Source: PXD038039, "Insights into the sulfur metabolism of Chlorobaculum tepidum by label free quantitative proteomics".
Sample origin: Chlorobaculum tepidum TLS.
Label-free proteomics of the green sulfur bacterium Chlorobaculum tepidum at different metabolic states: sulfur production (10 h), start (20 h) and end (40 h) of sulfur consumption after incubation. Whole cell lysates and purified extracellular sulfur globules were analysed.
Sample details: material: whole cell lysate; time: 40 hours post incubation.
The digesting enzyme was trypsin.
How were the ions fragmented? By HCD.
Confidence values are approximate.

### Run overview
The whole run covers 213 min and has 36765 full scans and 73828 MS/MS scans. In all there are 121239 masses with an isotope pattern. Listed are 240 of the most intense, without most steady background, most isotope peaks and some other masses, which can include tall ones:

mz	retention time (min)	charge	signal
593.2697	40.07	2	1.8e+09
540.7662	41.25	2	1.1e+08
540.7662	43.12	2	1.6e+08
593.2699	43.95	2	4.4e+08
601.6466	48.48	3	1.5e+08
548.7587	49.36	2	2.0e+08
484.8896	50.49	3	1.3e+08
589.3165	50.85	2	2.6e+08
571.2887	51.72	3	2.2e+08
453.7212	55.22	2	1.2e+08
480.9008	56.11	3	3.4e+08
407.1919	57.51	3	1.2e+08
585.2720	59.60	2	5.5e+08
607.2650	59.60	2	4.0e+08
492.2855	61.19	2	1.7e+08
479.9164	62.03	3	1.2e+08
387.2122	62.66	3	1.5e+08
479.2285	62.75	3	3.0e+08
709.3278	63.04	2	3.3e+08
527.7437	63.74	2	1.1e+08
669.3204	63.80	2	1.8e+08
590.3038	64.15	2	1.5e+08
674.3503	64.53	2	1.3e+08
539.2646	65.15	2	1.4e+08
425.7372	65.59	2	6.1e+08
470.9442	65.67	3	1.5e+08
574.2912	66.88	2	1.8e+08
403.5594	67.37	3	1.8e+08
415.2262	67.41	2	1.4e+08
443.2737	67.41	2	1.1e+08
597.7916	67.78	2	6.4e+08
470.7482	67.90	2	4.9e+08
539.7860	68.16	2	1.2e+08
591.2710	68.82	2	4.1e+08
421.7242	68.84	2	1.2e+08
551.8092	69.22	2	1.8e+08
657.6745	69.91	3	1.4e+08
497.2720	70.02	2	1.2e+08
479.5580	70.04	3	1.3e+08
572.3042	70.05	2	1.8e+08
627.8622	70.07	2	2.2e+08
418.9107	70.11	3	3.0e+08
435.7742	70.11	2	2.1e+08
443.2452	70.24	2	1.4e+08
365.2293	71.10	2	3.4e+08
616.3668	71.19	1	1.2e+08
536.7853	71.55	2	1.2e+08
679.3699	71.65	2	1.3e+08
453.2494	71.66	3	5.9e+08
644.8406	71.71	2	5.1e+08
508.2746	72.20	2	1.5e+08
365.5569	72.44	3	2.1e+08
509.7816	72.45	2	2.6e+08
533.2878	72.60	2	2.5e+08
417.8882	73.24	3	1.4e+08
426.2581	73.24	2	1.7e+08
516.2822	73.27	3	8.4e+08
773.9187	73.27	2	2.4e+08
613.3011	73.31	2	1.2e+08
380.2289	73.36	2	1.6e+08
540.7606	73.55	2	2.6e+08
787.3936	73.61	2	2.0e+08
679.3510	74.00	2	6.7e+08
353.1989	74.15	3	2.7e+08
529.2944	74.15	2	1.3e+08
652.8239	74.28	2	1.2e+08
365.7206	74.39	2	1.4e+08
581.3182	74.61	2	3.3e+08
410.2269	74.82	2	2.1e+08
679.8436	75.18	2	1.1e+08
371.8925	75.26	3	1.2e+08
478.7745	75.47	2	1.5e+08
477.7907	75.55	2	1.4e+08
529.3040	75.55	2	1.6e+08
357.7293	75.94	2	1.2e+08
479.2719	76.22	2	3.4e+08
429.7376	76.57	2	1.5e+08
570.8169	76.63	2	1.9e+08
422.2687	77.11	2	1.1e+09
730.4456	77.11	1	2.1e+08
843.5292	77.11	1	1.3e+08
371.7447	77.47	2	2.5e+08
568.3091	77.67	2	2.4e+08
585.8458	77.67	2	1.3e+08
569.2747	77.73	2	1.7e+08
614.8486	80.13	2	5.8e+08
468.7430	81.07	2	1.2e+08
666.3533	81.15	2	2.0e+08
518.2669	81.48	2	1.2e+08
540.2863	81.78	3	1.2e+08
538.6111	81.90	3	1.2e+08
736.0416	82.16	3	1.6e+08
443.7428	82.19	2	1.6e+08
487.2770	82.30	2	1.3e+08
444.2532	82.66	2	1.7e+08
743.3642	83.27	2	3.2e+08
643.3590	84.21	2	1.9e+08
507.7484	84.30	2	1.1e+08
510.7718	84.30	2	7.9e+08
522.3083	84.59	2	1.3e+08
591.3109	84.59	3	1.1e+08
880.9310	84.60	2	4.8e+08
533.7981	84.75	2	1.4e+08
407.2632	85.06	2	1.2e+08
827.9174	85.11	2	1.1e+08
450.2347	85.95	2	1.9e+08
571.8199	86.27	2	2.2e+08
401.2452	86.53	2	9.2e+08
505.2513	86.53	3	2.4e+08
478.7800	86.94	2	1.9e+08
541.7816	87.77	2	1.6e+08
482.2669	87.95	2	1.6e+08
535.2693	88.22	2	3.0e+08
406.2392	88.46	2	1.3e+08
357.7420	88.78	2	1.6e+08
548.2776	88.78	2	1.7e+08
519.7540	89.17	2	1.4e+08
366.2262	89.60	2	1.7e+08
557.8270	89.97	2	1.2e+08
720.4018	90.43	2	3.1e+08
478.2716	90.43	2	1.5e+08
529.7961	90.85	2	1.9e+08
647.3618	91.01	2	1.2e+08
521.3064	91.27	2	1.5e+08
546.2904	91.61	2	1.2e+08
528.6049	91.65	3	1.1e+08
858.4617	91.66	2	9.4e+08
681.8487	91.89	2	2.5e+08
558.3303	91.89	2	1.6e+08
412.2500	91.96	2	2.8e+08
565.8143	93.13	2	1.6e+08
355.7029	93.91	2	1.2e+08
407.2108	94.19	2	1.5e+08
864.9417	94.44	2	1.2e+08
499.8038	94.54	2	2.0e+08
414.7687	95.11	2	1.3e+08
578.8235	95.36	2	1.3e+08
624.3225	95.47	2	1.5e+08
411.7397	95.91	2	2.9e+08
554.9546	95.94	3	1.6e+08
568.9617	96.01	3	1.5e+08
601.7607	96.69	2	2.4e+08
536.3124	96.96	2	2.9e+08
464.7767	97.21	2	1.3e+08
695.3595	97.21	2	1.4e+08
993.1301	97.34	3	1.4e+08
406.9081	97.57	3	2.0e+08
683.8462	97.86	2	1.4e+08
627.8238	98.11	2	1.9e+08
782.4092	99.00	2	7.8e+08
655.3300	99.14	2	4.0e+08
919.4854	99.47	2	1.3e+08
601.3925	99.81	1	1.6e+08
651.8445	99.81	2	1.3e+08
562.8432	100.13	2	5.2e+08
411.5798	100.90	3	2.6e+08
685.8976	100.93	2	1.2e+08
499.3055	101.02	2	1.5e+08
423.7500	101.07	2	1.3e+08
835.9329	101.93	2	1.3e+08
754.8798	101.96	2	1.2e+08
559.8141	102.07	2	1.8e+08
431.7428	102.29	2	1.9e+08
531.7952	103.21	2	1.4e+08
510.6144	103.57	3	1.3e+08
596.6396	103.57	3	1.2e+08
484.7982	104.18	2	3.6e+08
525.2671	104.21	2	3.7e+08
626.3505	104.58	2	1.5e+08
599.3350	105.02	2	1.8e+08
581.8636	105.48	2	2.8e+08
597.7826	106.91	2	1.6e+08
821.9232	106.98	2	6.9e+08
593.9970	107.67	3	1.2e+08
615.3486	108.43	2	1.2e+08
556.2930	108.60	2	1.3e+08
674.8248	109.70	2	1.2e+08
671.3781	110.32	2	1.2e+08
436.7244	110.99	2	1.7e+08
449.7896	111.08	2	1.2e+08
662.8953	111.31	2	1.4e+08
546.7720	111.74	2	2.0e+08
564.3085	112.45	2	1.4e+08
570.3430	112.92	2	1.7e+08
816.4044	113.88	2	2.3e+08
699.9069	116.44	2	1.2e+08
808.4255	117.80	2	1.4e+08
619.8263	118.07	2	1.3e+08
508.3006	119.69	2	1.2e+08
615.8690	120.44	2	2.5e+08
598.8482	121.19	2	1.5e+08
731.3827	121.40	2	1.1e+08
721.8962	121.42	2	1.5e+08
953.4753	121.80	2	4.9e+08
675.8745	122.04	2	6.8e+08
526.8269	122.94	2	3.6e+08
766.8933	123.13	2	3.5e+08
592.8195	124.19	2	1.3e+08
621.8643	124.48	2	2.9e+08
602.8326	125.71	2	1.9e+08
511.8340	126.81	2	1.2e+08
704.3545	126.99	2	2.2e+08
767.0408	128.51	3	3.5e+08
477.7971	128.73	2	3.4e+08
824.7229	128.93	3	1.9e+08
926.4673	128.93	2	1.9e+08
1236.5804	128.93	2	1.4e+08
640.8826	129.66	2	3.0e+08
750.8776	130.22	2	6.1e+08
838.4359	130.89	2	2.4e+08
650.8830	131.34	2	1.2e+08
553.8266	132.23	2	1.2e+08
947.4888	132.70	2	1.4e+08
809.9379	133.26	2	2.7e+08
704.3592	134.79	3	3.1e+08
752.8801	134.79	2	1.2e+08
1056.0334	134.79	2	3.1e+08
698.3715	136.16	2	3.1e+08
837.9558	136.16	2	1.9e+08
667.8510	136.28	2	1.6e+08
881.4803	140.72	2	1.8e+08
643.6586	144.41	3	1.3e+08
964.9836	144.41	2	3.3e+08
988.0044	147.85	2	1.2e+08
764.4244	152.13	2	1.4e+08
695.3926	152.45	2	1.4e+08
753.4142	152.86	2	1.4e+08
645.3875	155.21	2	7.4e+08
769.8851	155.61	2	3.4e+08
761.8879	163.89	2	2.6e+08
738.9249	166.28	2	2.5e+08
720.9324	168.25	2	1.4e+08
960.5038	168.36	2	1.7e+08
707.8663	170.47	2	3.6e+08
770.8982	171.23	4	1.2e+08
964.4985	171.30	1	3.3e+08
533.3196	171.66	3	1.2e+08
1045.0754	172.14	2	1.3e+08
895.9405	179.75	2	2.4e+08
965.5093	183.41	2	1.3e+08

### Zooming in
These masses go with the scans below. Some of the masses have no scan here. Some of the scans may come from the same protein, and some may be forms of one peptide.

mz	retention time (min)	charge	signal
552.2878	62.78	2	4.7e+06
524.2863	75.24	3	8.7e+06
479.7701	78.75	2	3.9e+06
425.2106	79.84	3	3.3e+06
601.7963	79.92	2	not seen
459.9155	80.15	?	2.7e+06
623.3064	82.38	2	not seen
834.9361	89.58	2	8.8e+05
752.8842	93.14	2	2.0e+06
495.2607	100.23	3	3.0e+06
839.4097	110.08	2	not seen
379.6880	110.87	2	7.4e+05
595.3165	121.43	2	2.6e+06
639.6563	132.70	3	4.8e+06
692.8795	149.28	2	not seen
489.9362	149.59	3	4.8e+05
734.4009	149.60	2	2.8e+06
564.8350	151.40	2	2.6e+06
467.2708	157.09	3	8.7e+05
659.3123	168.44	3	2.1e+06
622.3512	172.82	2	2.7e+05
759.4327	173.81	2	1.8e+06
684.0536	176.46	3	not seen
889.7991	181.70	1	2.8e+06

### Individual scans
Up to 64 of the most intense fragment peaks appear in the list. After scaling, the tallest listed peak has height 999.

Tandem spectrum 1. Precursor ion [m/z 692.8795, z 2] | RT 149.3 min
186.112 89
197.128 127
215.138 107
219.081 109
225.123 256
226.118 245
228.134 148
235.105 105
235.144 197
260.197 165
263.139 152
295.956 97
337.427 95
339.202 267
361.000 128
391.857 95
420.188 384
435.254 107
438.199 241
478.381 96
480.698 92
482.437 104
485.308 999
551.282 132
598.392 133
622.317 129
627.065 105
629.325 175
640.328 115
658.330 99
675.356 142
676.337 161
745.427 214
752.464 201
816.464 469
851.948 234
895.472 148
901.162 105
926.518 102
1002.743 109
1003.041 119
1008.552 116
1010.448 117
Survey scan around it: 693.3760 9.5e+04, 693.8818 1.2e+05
Peptide candidates:
* [Gln->pyro-Glu]-QLGSSLAM[Oxidation]IPQLK [confident]
From: DNA mismatch repair protein MutS (mutS, Q8KCC0)
Peak annotations:
186.112 89 ?
197.128 127 a_2
215.138 107 ?
219.081 109 ?
225.123 256 b_2
226.118 245 ?
228.134 148 ?
235.105 105 ?
235.144 197 ?
260.197 165 y_2
263.139 152 ?
295.956 97 ?
337.427 95 ?
339.202 267 internal IPQ
361.000 128 ?
391.857 95 ?
420.188 384 ?
435.254 107 ?
438.199 241 b_5-H2O
478.381 96 ?
480.698 92 ?
482.437 104 ?
485.308 999 y_4
551.282 132 b_6-H2O
598.392 133 y_5
622.317 129 b_7-H2O
627.065 105 ?
629.325 175 ?
640.328 115 b_7
658.330 99 ?
675.356 142 ?
676.337 161 ?
745.427 214 y_6
752.464 201 y_7-CH4SO
816.464 469 y_7
851.948 234 ?
895.472 148 ?
901.162 105 ?
926.518 102 ?
1002.743 109 ?
1003.041 119 ?
1008.552 116 ?
1010.448 117 ?

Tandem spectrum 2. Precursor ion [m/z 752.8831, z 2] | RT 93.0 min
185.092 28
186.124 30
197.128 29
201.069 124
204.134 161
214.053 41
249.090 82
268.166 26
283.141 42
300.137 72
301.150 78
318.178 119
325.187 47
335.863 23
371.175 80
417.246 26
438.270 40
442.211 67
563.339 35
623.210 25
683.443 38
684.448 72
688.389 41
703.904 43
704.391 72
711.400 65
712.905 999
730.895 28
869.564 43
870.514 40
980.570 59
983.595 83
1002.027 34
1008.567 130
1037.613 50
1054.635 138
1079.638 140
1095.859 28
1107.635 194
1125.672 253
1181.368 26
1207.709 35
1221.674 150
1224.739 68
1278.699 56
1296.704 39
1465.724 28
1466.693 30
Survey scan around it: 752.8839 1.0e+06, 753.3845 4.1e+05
Peptide candidates: no peptide assigned

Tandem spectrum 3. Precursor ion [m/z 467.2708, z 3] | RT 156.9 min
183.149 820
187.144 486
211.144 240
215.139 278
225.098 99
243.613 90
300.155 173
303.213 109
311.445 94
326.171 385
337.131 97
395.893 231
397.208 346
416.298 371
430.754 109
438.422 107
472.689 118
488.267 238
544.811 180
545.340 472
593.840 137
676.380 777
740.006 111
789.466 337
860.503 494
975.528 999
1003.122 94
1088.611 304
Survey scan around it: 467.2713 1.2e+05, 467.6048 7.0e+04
Peptide candidates:
* LTPLDALMELKR [confident]
From: DNA mismatch repair protein MutS (mutS, Q8KCC0)
Peak annotations:
183.149 820 internal PL-CO
187.144 486 a_2
211.144 240 internal PL
215.139 278 b_2
225.098 99 ?
243.613 90 ?
300.155 173 internal LDA
303.213 109 y_2
311.445 94 ?
326.171 385 internal PLD
337.131 97 ?
395.893 231 y_10+++
397.208 346 internal PLDA
416.298 371 y_3
430.754 109 y_7++
438.422 107 ?
472.689 118 ?
488.267 238 y_8++
544.811 180 y_9++
545.340 472 y_4
593.840 137 ?
676.380 777 y_5
740.006 111 ?
789.466 337 y_6
860.503 494 y_7
975.528 999 y_8
1003.122 94 ?
1088.611 304 y_9

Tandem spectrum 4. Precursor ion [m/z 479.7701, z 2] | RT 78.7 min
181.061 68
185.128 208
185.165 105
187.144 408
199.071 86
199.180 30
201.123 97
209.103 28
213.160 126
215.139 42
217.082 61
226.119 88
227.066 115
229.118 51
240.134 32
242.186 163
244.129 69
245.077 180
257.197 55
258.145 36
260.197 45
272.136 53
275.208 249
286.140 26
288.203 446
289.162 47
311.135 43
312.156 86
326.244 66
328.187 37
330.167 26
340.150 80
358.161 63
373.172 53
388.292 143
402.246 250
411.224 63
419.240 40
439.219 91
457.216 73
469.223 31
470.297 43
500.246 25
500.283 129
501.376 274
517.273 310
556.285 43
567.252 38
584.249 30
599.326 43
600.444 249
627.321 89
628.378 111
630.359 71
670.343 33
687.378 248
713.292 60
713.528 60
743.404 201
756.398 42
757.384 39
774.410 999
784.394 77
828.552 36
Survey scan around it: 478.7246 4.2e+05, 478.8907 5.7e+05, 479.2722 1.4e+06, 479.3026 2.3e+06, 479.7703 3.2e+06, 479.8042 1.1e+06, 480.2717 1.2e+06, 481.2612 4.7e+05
Peptide candidates:
* ALSGIDINR [confident]
From: DNA mismatch repair protein MutS (mutS, Q8KCC0)
Peak annotations:
181.061 68 ?
185.128 208 b_2
185.165 105 ?
187.144 408 ?
199.071 86 ?
199.180 30 ?
201.123 97 ?
209.103 28 ?
213.160 126 ?
215.139 42 ?
217.082 61 ?
226.119 88 ?
227.066 115 ?
229.118 51 ?
240.134 32 internal LSG-H2O
242.186 163 ?
244.129 69 ?
245.077 180 ?
257.197 55 ?
258.145 36 internal LSG
260.197 45 ?
272.136 53 y_2-NH3
275.208 249 ?
286.140 26 internal GID
288.203 446 ?
289.162 47 y_2
311.135 43 ?
312.156 86 ?
326.244 66 ?
328.187 37 ?
330.167 26 ?
340.150 80 ?
358.161 63 ?
373.172 53 internal SGID
388.292 143 ?
402.246 250 y_3
411.224 63 ?
419.240 40 ?
439.219 91 ?
457.216 73 ?
469.223 31 ?
470.297 43 ?
500.246 25 y_4-NH3
500.283 129 ?
501.376 274 ?
517.273 310 y_4
556.285 43 ?
567.252 38 ?
584.249 30 ?
599.326 43 ?
600.444 249 ?
627.321 89 ?
628.378 111 ?
630.359 71 y_5
670.343 33 ?
687.378 248 y_6
713.292 60 ?
713.528 60 ?
743.404 201 ?
756.398 42 y_7-H2O
757.384 39 y_7-NH3
774.410 999 y_7
784.394 77 ?
828.552 36 ?
Looks chimeric with: EDIVLLKK (2+), giving b_2 245.077, y_2 275.208, b_3 358.161, y_3 388.292, y_4 501.376, y_5 600.444, y_6 713.528, y_7 828.552

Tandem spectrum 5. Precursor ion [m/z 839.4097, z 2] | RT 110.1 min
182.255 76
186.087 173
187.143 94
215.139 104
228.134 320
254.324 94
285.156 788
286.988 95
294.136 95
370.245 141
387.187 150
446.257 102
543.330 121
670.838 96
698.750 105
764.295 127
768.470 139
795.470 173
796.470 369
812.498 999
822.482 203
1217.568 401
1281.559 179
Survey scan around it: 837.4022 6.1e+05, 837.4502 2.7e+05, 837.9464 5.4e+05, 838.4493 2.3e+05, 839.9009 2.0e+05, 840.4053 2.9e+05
Peptide candidates: none found

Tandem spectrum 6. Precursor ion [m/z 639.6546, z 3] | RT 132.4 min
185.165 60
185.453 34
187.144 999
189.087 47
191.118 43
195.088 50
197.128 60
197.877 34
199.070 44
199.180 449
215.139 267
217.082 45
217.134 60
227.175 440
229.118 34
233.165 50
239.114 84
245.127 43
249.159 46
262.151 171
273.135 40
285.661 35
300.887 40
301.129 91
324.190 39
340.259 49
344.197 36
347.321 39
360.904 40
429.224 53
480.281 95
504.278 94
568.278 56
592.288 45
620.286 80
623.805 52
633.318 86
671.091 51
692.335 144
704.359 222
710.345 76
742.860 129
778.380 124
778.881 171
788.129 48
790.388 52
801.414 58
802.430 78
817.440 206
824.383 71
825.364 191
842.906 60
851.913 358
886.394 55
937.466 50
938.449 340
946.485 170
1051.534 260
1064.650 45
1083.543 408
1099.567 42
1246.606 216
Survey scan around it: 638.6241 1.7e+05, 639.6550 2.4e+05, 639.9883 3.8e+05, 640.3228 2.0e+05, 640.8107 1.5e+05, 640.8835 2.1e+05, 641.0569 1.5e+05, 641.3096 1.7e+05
Peptide candidates:
* TLFATHYHELAELESR [confident]
From: DNA mismatch repair protein MutS (mutS, Q8KCC0)
Peak annotations:
185.165 60 ?
185.453 34 ?
187.144 999 a_2
189.087 47 internal ES-CO
191.118 43 ?
195.088 50 ?
197.128 60 b_2-H2O
197.877 34 ?
199.070 44 internal ES-H2O
199.180 449 ?
215.139 267 b_2
217.082 45 internal ES
217.134 60 ?
227.175 440 ?
229.118 34 ?
233.165 50 ?
239.114 84 internal TH
245.127 43 y_2-NH3
249.159 46 ?
262.151 171 y_2
273.135 40 internal HY-CO
285.661 35 ?
300.887 40 ?
301.129 91 internal HY
324.190 39 ?
340.259 49 ?
344.197 36 b_3-H2O
347.321 39 ?
360.904 40 ?
429.224 53 ?
480.281 95 ?
504.278 94 y_4
568.278 56 y_14+++
592.288 45 ?
620.286 80 ?
623.805 52 y_10++
633.318 86 y_5
671.091 51 ?
692.335 144 y_11++
704.359 222 y_6
710.345 76 ?
742.860 129 y_12++
778.380 124 y_13++
778.881 171 y_13++ isotope
788.129 48 ?
790.388 52 ?
801.414 58 ?
802.430 78 ?
817.440 206 y_7
824.383 71 ?
825.364 191 ?
842.906 60 y_14-H2O++
851.913 358 y_14++
886.394 55 ?
937.466 50 ?
938.449 340 ?
946.485 170 y_8
1051.534 260 ?
1064.650 45 ?
1083.543 408 y_9
1099.567 42 ?
1246.606 216 y_10

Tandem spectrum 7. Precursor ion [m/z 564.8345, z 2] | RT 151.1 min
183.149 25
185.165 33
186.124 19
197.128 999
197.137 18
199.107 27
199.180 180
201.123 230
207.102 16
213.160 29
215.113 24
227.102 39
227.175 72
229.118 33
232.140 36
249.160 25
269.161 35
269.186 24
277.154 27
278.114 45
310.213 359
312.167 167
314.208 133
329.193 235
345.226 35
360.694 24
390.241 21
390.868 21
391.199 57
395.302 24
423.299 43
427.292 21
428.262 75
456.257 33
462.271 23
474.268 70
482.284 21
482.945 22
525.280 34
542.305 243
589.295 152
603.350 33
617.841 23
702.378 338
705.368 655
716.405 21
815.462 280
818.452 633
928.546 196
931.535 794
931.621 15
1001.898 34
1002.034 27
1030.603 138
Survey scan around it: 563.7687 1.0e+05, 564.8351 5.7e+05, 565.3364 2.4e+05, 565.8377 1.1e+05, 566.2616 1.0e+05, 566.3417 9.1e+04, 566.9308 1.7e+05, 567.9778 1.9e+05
Peptide candidates:
* SLLLLDEIGR [confident]
From: DNA mismatch repair protein MutS (mutS, Q8KCC0)
Peak annotations:
183.149 25 ?
185.165 33 ?
186.124 19 ?
197.128 999 ?
197.137 18 ?
199.107 27 ?
199.180 180 ?
201.123 230 b_2
207.102 16 ?
213.160 29 ?
215.113 24 y_2-NH3
227.102 39 ?
227.175 72 ?
229.118 33 ?
232.140 36 y_2
249.160 25 ?
269.161 35 ?
269.186 24 ?
277.154 27 ?
278.114 45 ?
310.213 359 ?
312.167 167 ?
314.208 133 b_3
329.193 235 ?
345.226 35 y_3
360.694 24 ?
390.241 21 ?
390.868 21 ?
391.199 57 ?
395.302 24 ?
423.299 43 ?
427.292 21 b_4
428.262 75 ?
456.257 33 y_4-H2O
462.271 23 ?
474.268 70 y_4
482.284 21 ?
482.945 22 ?
525.280 34 ?
542.305 243 ?
589.295 152 y_5
603.350 33 ?
617.841 23 ?
702.378 338 y_6
705.368 655 ?
716.405 21 ?
815.462 280 y_7
818.452 633 ?
928.546 196 y_8
931.535 794 ?
931.621 15 ?
1001.898 34 ?
1002.034 27 ?
1030.603 138 ?

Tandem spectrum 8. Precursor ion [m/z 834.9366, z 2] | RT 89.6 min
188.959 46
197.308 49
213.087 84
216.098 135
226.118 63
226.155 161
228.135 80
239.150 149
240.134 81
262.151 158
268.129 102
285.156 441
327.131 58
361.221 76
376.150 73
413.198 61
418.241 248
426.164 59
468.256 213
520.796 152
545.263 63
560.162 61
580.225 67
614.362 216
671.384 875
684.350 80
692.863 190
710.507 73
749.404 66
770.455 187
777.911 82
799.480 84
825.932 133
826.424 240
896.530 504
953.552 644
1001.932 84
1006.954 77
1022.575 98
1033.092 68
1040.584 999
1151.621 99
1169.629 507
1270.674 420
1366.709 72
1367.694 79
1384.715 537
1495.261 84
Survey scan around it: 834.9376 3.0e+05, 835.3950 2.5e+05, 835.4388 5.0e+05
Peptide candidates: none found

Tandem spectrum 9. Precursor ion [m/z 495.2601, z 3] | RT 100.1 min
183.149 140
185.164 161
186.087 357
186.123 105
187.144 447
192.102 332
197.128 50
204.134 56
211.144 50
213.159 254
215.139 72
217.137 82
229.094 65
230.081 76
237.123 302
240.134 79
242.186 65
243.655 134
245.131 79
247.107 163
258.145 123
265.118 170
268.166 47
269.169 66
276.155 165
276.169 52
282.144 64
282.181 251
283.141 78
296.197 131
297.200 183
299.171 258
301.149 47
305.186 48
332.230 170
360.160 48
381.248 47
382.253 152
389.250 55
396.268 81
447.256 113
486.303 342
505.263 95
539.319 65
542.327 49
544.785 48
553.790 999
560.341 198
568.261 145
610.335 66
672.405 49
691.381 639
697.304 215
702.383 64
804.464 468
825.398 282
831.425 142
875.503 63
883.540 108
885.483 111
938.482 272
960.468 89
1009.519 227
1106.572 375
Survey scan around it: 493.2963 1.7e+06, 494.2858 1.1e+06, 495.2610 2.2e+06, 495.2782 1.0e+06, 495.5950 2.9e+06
Peptide candidates:
* YTIPALKEYEEK [confident]
From: DNA mismatch repair protein MutS (mutS, Q8KCC0)
Peak annotations:
183.149 140 ?
185.164 161 ?
186.087 357 ?
186.123 105 ?
187.144 447 ?
192.102 332 ?
197.128 50 ?
204.134 56 ?
211.144 50 ?
213.159 254 ?
215.139 72 ?
217.137 82 ?
229.094 65 ?
230.081 76 ?
237.123 302 a_2
240.134 79 ?
242.186 65 ?
243.655 134 ?
245.131 79 ?
247.107 163 b_2-H2O
258.145 123 y_2-H2O
265.118 170 b_2
268.166 47 ?
269.169 66 ?
276.155 165 y_2
276.169 52 ?
282.144 64 ?
282.181 251 internal IPA
283.141 78 ?
296.197 131 ?
297.200 183 ?
299.171 258 ?
301.149 47 ?
305.186 48 ?
332.230 170 ?
360.160 48 ?
381.248 47 ?
382.253 152 ?
389.250 55 ?
396.268 81 ?
447.256 113 ?
486.303 342 ?
505.263 95 y_8++
539.319 65 internal PALKE
542.327 49 ?
544.785 48 y_9-H2O++
553.790 999 y_9++
560.341 198 ?
568.261 145 y_4
610.335 66 y_10++
672.405 49 ?
691.381 639 ?
697.304 215 y_5
702.383 64 internal PALKEY
804.464 468 ?
825.398 282 y_6
831.425 142 ?
875.503 63 ?
883.540 108 ?
885.483 111 ?
938.482 272 y_7
960.468 89 ?
1009.519 227 y_8
1106.572 375 y_9

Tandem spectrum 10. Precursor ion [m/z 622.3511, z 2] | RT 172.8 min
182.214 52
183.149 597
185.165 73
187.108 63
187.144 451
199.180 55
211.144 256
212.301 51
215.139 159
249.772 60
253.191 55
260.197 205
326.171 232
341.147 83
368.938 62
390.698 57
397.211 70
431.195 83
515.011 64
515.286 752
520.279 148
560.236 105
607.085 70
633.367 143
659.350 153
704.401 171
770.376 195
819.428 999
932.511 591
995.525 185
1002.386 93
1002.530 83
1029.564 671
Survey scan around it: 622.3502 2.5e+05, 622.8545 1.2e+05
Relative to scan 3, the neutral mass is about 156.10 Da lighter. Shared peaks include scan 3's b_2. Shifted by that mass: that scan's y_3 to 260.197 (y_2 here), y_5 to 520.279 (y_4 here), y_6 to 633.367 (y_5 here), y_7 to 704.401 (y_6 here), y_8 to 819.428 (y_7 here).
Peptide candidates:
* LTPLDALMELK [confident]
From: DNA mismatch repair protein MutS (mutS, Q8KCC0)
Peak annotations:
182.214 52 ?
183.149 597 internal PL-CO
185.165 73 ?
187.108 63 ?
187.144 451 a_2
199.180 55 ?
211.144 256 internal PL
212.301 51 ?
215.139 159 b_2
249.772 60 ?
253.191 55 ?
260.197 205 y_2
326.171 232 internal PLD
341.147 83 ?
368.938 62 ?
390.698 57 ?
397.211 70 internal PLDA
431.195 83 internal DALM
515.011 64 ?
515.286 752 y_9++
520.279 148 y_4
560.236 105 ?
607.085 70 ?
633.367 143 y_5
659.350 153 ?
704.401 171 y_6
770.376 195 ?
819.428 999 y_7
932.511 591 y_8
995.525 185 ?
1002.386 93 ?
1002.530 83 ?
1029.564 671 y_9

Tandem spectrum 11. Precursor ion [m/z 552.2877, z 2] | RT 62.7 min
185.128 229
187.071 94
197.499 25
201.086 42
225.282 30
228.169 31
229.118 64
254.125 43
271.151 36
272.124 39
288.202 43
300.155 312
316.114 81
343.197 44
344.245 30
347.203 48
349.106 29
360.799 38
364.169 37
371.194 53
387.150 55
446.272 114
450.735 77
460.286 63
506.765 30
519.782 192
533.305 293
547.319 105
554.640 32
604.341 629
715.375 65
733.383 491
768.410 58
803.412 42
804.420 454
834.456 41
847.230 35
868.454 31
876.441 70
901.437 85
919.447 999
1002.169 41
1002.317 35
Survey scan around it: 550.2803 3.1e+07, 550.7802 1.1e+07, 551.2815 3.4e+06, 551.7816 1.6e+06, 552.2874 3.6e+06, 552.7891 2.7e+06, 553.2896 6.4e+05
Peptide candidates:
* ALDAEASGTLR [confident]
From: DNA mismatch repair protein MutS (mutS, Q8KCC0)
Peak annotations:
185.128 229 b_2
187.071 94 internal DA
197.499 25 ?
201.086 42 internal AE
225.282 30 ?
228.169 31 ?
229.118 64 internal LD
254.125 43 ?
271.151 36 ?
272.124 39 internal AEA
288.202 43 y_2
300.155 312 b_3
316.114 81 internal DAE
343.197 44 a_4
344.245 30 ?
347.203 48 ?
349.106 29 ?
360.799 38 ?
364.169 37 ?
371.194 53 b_4
387.150 55 internal DAEA
446.272 114 y_4
450.735 77 ?
460.286 63 ?
506.765 30 ?
519.782 192 ?
533.305 293 y_5
547.319 105 ?
554.640 32 ?
604.341 629 y_6
715.375 65 y_7-H2O
733.383 491 y_7
768.410 58 ?
803.412 42 ?
804.420 454 y_8
834.456 41 ?
847.230 35 ?
868.454 31 ?
876.441 70 ?
901.437 85 y_9-H2O
919.447 999 y_9
1002.169 41 ?
1002.317 35 ?

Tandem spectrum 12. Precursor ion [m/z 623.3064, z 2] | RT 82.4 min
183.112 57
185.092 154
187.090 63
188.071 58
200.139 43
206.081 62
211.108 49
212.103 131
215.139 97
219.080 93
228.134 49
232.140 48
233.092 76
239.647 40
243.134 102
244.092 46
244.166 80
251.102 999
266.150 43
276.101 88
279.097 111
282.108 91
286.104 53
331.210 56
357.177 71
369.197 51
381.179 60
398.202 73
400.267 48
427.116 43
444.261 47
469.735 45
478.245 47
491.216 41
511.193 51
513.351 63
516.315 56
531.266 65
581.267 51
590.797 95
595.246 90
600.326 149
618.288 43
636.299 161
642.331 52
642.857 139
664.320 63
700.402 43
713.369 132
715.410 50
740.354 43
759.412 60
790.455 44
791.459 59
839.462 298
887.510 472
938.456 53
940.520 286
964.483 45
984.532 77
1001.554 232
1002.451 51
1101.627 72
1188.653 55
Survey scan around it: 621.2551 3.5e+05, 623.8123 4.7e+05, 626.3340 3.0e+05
Peptide candidates:
* M[Oxidation]AGMPPEVIER [fairly confident]
From: DNA mismatch repair protein MutS (mutS, Q8KCC0)
Peak annotations:
183.112 57 ?
185.092 154 ?
187.090 63 ?
188.071 58 ?
200.139 43 ?
206.081 62 ?
211.108 49 ?
212.103 131 b_3-CH4SO
215.139 97 ?
219.080 93 b_2
228.134 49 ?
232.140 48 ?
233.092 76 ?
239.647 40 ?
243.134 102 ?
244.092 46 ?
244.166 80 ?
251.102 999 ?
266.150 43 ?
276.101 88 b_3
279.097 111 ?
282.108 91 ?
286.104 53 ?
331.210 56 ?
357.177 71 ?
369.197 51 ?
381.179 60 ?
398.202 73 ?
400.267 48 ?
427.116 43 ?
444.261 47 ?
469.735 45 ?
478.245 47 ?
491.216 41 ?
511.193 51 ?
513.351 63 ?
516.315 56 y_4
531.266 65 ?
581.267 51 ?
590.797 95 ?
595.246 90 ?
600.326 149 ?
618.288 43 ?
636.299 161 ?
642.331 52 ?
642.857 139 ?
664.320 63 ?
700.402 43 ?
713.369 132 ?
715.410 50 ?
740.354 43 ?
759.412 60 ?
790.455 44 ?
791.459 59 ?
839.462 298 y_7
887.510 472 ?
938.456 53 ?
940.520 286 ?
964.483 45 ?
984.532 77 ?
1001.554 232 ?
1002.451 51 ?
1101.627 72 ?
1188.653 55 ?
Looks chimeric with: DYSTDPSVNPNYIRPK (3+), giving y_2 244.166, b_2 279.097, y_3 400.267, y_4 513.351, y_6 790.455, y_7 887.510, y_8 1001.554

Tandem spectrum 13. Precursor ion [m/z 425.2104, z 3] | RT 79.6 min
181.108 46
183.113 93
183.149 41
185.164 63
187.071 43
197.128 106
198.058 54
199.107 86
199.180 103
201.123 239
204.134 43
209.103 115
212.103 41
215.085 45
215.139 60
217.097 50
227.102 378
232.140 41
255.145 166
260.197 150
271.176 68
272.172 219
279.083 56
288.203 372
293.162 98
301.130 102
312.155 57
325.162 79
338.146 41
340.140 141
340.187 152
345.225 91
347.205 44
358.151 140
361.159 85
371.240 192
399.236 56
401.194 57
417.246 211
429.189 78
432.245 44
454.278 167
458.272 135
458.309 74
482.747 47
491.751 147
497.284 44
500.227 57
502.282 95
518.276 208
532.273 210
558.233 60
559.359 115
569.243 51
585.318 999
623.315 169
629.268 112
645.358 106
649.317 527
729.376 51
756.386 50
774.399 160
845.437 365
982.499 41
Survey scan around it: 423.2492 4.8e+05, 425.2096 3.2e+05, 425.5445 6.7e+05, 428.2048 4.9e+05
Peptide candidates:
* AGYHAELDELR [confident]
From: DNA mismatch repair protein MutS (mutS, Q8KCC0)
Peak annotations:
181.108 46 ?
183.113 93 ?
183.149 41 ?
185.164 63 ?
187.071 43 ?
197.128 106 ?
198.058 54 ?
199.107 86 ?
199.180 103 ?
201.123 239 ?
204.134 43 ?
209.103 115 ?
212.103 41 ?
215.085 45 ?
215.139 60 ?
217.097 50 ?
227.102 378 ?
232.140 41 ?
255.145 166 ?
260.197 150 ?
271.176 68 y_2-NH3
272.172 219 ?
279.083 56 ?
288.203 372 y_2
293.162 98 ?
301.130 102 ?
312.155 57 ?
325.162 79 ?
338.146 41 internal HAE
340.140 141 ?
340.187 152 ?
345.225 91 ?
347.205 44 ?
358.151 140 internal GYH
361.159 85 ?
371.240 192 ?
399.236 56 y_3-H2O
401.194 57 a_4
417.246 211 y_3
429.189 78 b_4
432.245 44 ?
454.278 167 ?
458.272 135 ?
458.309 74 ?
482.747 47 y_8-H2O++
491.751 147 y_8++
497.284 44 ?
500.227 57 b_5
502.282 95 ?
518.276 208 ?
532.273 210 y_4
558.233 60 ?
559.359 115 ?
569.243 51 ?
585.318 999 ?
623.315 169 ?
629.268 112 b_6
645.358 106 y_5
649.317 527 ?
729.376 51 ?
756.386 50 y_6-H2O
774.399 160 y_6
845.437 365 y_7
982.499 41 y_8

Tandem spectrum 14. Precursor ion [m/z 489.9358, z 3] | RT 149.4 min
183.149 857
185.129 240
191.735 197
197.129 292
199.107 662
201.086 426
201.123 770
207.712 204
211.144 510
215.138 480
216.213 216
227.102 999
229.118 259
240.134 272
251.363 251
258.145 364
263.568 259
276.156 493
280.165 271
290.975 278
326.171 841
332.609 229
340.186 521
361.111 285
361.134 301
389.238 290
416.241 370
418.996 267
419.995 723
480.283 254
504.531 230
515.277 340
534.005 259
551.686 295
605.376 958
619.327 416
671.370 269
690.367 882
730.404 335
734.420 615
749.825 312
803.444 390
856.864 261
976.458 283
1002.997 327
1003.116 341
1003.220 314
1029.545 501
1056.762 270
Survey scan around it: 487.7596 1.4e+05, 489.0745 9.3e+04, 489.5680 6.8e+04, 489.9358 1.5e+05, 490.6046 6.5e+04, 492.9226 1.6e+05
Peptide candidates:
* LDPLPELAETIEK [confident]
From: DNA mismatch repair protein MutS (mutS, Q8KCC0)
Peak annotations:
183.149 857 ?
185.129 240 ?
191.735 197 ?
197.129 292 ?
199.107 662 ?
201.086 426 ?
201.123 770 a_2
207.712 204 ?
211.144 510 ?
215.138 480 ?
216.213 216 ?
227.102 999 ?
229.118 259 b_2
240.134 272 ?
251.363 251 ?
258.145 364 y_2-H2O
263.568 259 ?
276.156 493 y_2
280.165 271 ?
290.975 278 ?
326.171 841 b_3
332.609 229 ?
340.186 521 internal LPE
361.111 285 ?
361.134 301 ?
389.238 290 y_3
416.241 370 ?
418.996 267 ?
419.995 723 ?
480.283 254 ?
504.531 230 ?
515.277 340 y_9++
534.005 259 ?
551.686 295 ?
605.376 958 ?
619.327 416 y_5
671.370 269 ?
690.367 882 y_6
730.404 335 ?
734.420 615 ?
749.825 312 ?
803.444 390 y_7
856.864 261 ?
976.458 283 ?
1002.997 327 ?
1003.116 341 ?
1003.220 314 ?
1029.545 501 y_9
1056.762 270 ?

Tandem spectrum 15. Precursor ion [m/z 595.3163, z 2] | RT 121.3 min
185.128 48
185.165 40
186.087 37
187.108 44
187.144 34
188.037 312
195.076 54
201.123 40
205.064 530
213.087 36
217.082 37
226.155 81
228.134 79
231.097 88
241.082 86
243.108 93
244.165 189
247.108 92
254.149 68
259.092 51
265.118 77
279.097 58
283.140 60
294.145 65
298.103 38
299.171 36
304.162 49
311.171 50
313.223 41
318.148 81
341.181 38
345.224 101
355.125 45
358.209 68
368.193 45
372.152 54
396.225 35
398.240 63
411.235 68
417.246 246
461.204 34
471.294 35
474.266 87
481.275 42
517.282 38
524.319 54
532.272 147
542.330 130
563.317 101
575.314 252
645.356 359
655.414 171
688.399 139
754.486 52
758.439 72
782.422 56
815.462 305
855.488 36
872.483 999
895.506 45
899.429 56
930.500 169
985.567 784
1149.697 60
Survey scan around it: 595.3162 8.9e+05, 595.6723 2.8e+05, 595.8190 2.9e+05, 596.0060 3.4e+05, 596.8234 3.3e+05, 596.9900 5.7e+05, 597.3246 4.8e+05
Peptide candidates:
* GM[Oxidation]LGGIIDLER [confident]
From: DNA mismatch repair protein MutS (mutS, Q8KCC0)
Peak annotations:
185.128 48 ?
185.165 40 ?
186.087 37 ?
187.108 44 ?
187.144 34 ?
188.037 312 ?
195.076 54 ?
201.123 40 ?
205.064 530 b_2
213.087 36 ?
217.082 37 ?
226.155 81 ?
228.134 79 internal LGG
231.097 88 ?
241.082 86 ?
243.108 93 ?
244.165 189 ?
247.108 92 ?
254.149 68 b_3-CH4SO
259.092 51 ?
265.118 77 ?
279.097 58 ?
283.140 60 ?
294.145 65 ?
298.103 38 ?
299.171 36 ?
304.162 49 y_2
311.171 50 b_4-CH4SO
313.223 41 ?
318.148 81 b_3
341.181 38 ?
345.224 101 ?
355.125 45 ?
358.209 68 ?
368.193 45 b_5-CH4SO
372.152 54 ?
396.225 35 ?
398.240 63 ?
411.235 68 ?
417.246 246 y_3
461.204 34 ?
471.294 35 ?
474.266 87 ?
481.275 42 b_6-CH4SO
517.282 38 ?
524.319 54 ?
532.272 147 y_4
542.330 130 ?
563.317 101 precursor-CH4SO++
575.314 252 ?
645.356 359 y_5
655.414 171 ?
688.399 139 ?
754.486 52 ?
758.439 72 y_6
782.422 56 ?
815.462 305 y_7
855.488 36 ?
872.483 999 y_8
895.506 45 ?
899.429 56 ?
930.500 169 ?
985.567 784 y_9
1149.697 60 ?

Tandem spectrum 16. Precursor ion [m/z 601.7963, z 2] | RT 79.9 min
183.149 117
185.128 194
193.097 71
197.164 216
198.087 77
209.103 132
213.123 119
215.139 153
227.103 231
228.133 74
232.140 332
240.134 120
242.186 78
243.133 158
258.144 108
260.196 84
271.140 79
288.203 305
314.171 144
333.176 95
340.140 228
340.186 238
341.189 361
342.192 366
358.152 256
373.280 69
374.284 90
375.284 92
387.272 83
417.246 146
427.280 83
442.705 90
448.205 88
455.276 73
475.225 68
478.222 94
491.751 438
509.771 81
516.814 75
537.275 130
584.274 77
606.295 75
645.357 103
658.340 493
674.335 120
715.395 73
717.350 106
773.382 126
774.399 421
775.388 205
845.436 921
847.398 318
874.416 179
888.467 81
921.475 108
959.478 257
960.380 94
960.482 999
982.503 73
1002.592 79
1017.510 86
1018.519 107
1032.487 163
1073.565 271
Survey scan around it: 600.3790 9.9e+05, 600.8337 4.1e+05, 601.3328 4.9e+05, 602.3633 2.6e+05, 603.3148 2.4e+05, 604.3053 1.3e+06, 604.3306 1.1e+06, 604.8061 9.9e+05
Against scan 13, the neutral mass is about 71.03 Da lighter. Shared peaks include scan 13's y_2, y_3, y_5, y_6, y_7, y_8 and y_8++. Moved by the same mass: scan 13's b_4 to 358.152 (b_3 here).
Peptide candidates:
* GYHAELDELR [confident]
From: DNA mismatch repair protein MutS (mutS, Q8KCC0)
Peak annotations:
183.149 117 ?
185.128 194 ?
193.097 71 a_2
197.164 216 ?
198.087 77 ?
209.103 132 ?
213.123 119 ?
215.139 153 ?
227.103 231 ?
228.133 74 ?
232.140 332 ?
240.134 120 ?
242.186 78 ?
243.133 158 ?
258.144 108 ?
260.196 84 ?
271.140 79 ?
288.203 305 y_2
314.171 144 internal AEL
333.176 95 ?
340.140 228 b_3-H2O
340.186 238 ?
341.189 361 ?
342.192 366 ?
358.152 256 b_3
373.280 69 ?
374.284 90 ?
375.284 92 ?
387.272 83 ?
417.246 146 y_3
427.280 83 ?
442.705 90 ?
448.205 88 ?
455.276 73 ?
475.225 68 ?
478.222 94 ?
491.751 438 y_8++
509.771 81 ?
516.814 75 ?
537.275 130 ?
584.274 77 ?
606.295 75 ?
645.357 103 y_5
658.340 493 ?
674.335 120 ?
715.395 73 ?
717.350 106 ?
773.382 126 ?
774.399 421 y_6
775.388 205 ?
845.436 921 y_7
847.398 318 ?
874.416 179 ?
888.467 81 ?
921.475 108 ?
959.478 257 ?
960.380 94 ?
960.482 999 ?
982.503 73 y_8
1002.592 79 ?
1017.510 86 ?
1018.519 107 ?
1032.487 163 ?
1073.565 271 ?

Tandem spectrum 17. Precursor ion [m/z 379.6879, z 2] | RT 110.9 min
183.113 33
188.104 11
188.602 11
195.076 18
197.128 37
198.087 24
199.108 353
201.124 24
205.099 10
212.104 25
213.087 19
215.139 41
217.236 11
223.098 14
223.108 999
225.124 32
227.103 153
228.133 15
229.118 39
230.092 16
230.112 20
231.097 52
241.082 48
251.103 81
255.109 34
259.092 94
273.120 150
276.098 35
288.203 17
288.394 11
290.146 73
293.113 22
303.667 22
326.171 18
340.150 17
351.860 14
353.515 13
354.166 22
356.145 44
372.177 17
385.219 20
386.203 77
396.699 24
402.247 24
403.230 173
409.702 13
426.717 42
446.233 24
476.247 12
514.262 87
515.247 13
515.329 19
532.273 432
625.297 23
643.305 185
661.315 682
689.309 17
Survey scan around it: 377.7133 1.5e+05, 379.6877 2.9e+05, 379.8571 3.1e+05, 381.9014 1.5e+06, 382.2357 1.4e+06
Peptide candidates: unidentified

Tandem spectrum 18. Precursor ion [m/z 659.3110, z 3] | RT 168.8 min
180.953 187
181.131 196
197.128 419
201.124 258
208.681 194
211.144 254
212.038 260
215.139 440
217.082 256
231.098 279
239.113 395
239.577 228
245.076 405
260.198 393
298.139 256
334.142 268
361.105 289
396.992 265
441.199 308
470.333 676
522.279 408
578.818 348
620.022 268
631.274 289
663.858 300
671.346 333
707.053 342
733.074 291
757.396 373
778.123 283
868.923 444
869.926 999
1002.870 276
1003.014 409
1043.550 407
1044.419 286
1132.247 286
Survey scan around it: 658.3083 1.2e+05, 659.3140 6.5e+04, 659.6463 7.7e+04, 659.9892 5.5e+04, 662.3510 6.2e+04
Peptide candidates: no peptide assigned

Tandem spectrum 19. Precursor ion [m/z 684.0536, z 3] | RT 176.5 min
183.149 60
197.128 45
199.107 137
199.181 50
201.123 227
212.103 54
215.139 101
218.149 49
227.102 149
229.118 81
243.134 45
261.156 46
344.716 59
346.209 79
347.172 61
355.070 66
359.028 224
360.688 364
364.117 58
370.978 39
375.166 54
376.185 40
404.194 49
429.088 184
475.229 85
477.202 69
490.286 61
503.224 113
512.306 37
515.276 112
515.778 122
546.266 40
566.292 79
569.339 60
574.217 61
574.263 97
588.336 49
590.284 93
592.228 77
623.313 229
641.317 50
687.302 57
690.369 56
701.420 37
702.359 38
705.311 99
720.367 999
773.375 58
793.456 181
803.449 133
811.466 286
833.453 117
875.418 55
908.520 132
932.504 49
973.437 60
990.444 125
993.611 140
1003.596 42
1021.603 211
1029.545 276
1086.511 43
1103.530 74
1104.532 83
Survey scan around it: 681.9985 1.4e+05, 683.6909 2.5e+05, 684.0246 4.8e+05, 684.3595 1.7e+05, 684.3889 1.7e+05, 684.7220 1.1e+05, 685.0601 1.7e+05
Against scan 14, the neutral mass is about 582.35 Da heavier. Recurring here: that scan's y_6, y_7, y_9 and y_9++. Moved by the same mass: scan 14's b_2 to 811.466 (b_7 here), b_3 to 908.520 (b_8 here).
Peptide candidates:
* ELALRLDPLPELAETIEK [fairly confident]
From: DNA mismatch repair protein MutS (mutS, Q8KCC0)
Peak annotations:
183.149 60 ?
197.128 45 ?
199.107 137 ?
199.181 50 ?
201.123 227 ?
212.103 54 ?
215.139 101 a_2
218.149 49 ?
227.102 149 ?
229.118 81 ?
243.134 45 b_2
261.156 46 ?
344.716 59 ?
346.209 79 ?
347.172 61 ?
355.070 66 ?
359.028 224 ?
360.688 364 ?
364.117 58 ?
370.978 39 ?
375.166 54 ?
376.185 40 ?
404.194 49 ?
429.088 184 ?
475.229 85 ?
477.202 69 ?
490.286 61 y_4
503.224 113 ?
512.306 37 ?
515.276 112 y_9++
515.778 122 y_9++ isotope
546.266 40 ?
566.292 79 ?
569.339 60 ?
574.217 61 ?
574.263 97 ?
588.336 49 ?
590.284 93 ?
592.228 77 ?
623.313 229 ?
641.317 50 internal PELAET
687.302 57 ?
690.369 56 y_6
701.420 37 ?
702.359 38 ?
705.311 99 ?
720.367 999 ?
773.375 58 ?
793.456 181 b_7-H2O
803.449 133 y_7
811.466 286 b_7
833.453 117 ?
875.418 55 ?
908.520 132 b_8
932.504 49 ?
973.437 60 ?
990.444 125 ?
993.611 140 a_9
1003.596 42 b_9-H2O
1021.603 211 b_9
1029.545 276 y_9
1086.511 43 ?
1103.530 74 ?
1104.532 83 ?
Looks chimeric with: DIDTM[Oxidation]ILDGLIIPGGYGAAK (3+), giving y_2 218.149, b_2 229.118, y_4 346.209, y_6 566.292, b_5 592.228, y_7 623.313, b_6 705.311, y_8 720.367, y_9 833.453, b_9 990.444, b_10 1103.530

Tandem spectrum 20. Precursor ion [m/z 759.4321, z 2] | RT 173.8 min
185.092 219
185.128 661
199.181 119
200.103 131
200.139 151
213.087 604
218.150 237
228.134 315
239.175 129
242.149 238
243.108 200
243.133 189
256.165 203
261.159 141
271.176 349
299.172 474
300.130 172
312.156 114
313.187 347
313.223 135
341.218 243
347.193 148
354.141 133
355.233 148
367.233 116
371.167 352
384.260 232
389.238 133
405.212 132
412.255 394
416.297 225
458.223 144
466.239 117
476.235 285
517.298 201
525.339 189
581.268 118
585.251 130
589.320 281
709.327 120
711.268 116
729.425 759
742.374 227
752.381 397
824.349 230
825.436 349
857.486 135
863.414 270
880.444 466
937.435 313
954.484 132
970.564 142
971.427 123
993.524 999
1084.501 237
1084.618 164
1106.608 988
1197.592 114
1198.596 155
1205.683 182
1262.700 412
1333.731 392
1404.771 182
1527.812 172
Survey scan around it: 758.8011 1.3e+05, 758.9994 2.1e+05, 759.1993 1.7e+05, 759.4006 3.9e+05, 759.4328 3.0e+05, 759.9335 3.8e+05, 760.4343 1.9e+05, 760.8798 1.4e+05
Peptide candidates:
* IAAGVILQYLEEAK [confident]
From: DNA mismatch repair protein MutS (mutS, Q8KCC0)
Peak annotations:
185.092 219 ?
185.128 661 b_2
199.181 119 ?
200.103 131 internal AAG
200.139 151 y_2-H2O
213.087 604 ?
218.150 237 y_2
228.134 315 internal AGV
239.175 129 ?
242.149 238 internal LQ
243.108 200 ?
243.133 189 internal LE
256.165 203 b_3
261.159 141 ?
271.176 349 ?
299.172 474 internal AAGV
300.130 172 ?
312.156 114 ?
313.187 347 b_4
313.223 135 ?
341.218 243 internal AGVI
347.193 148 y_3
354.141 133 ?
355.233 148 internal ILQ
367.233 116 ?
371.167 352 ?
384.260 232 a_5
389.238 133 ?
405.212 132 internal LQY
412.255 394 b_5
416.297 225 ?
458.223 144 y_4-H2O
466.239 117 ?
476.235 285 y_4
517.298 201 ?
525.339 189 b_6
581.268 118 ?
585.251 130 ?
589.320 281 y_5
709.327 120 ?
711.268 116 ?
729.425 759 ?
742.374 227 ?
752.381 397 y_6
824.349 230 ?
825.436 349 ?
857.486 135 ?
863.414 270 y_7-NH3
880.444 466 y_7
937.435 313 ?
954.484 132 ?
970.564 142 ?
971.427 123 ?
993.524 999 y_8
1084.501 237 ?
1084.618 164 ?
1106.608 988 y_9
1197.592 114 ?
1198.596 155 ?
1205.683 182 y_10
1262.700 412 y_11
1333.731 392 y_12
1404.771 182 y_13
1527.812 172 ?

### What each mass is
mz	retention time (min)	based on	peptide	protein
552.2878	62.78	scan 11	ALDAEASGTLR	mutS
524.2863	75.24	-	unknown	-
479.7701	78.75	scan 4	ALSGIDINR	mutS
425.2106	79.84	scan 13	AGYHAELDELR	mutS
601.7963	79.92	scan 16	GYHAELDELR	mutS
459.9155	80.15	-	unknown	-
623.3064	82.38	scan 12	M[Oxidation]AGMPPEVIER	mutS
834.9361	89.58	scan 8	unknown	-
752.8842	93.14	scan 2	unknown	-
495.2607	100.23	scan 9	YTIPALKEYEEK	mutS
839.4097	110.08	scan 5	unknown	-
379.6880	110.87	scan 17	unknown	-
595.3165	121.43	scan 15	GM[Oxidation]LGGIIDLER	mutS
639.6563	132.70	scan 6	TLFATHYHELAELESR	mutS
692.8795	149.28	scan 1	[Gln->pyro-Glu]-QLGSSLAM[Oxidation]IPQLK	mutS
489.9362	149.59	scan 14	LDPLPELAETIEK	mutS
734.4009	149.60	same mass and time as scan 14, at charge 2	LDPLPELAETIEK	mutS
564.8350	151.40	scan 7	SLLLLDEIGR	mutS
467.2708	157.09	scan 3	LTPLDALMELKR	mutS
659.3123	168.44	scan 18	unknown	-
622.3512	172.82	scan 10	LTPLDALMELK	mutS
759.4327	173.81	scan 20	IAAGVILQYLEEAK	mutS
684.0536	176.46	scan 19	ELALRLDPLPELAETIEK	mutS
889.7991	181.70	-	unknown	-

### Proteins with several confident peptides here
- Scans 1, 3, 4, 6, 7, 9, 10, 11, 12, 13, 14, 15, 16, 19 and 20: 15 peptides of DNA mismatch repair protein MutS (mutS, Q8KCC0). These scans cover residues 245-258, 354-364, 381-393, 406-434, 441-451, 515-526, 704-713, 739-754, 794-804 and 848-868 of its 878 residues.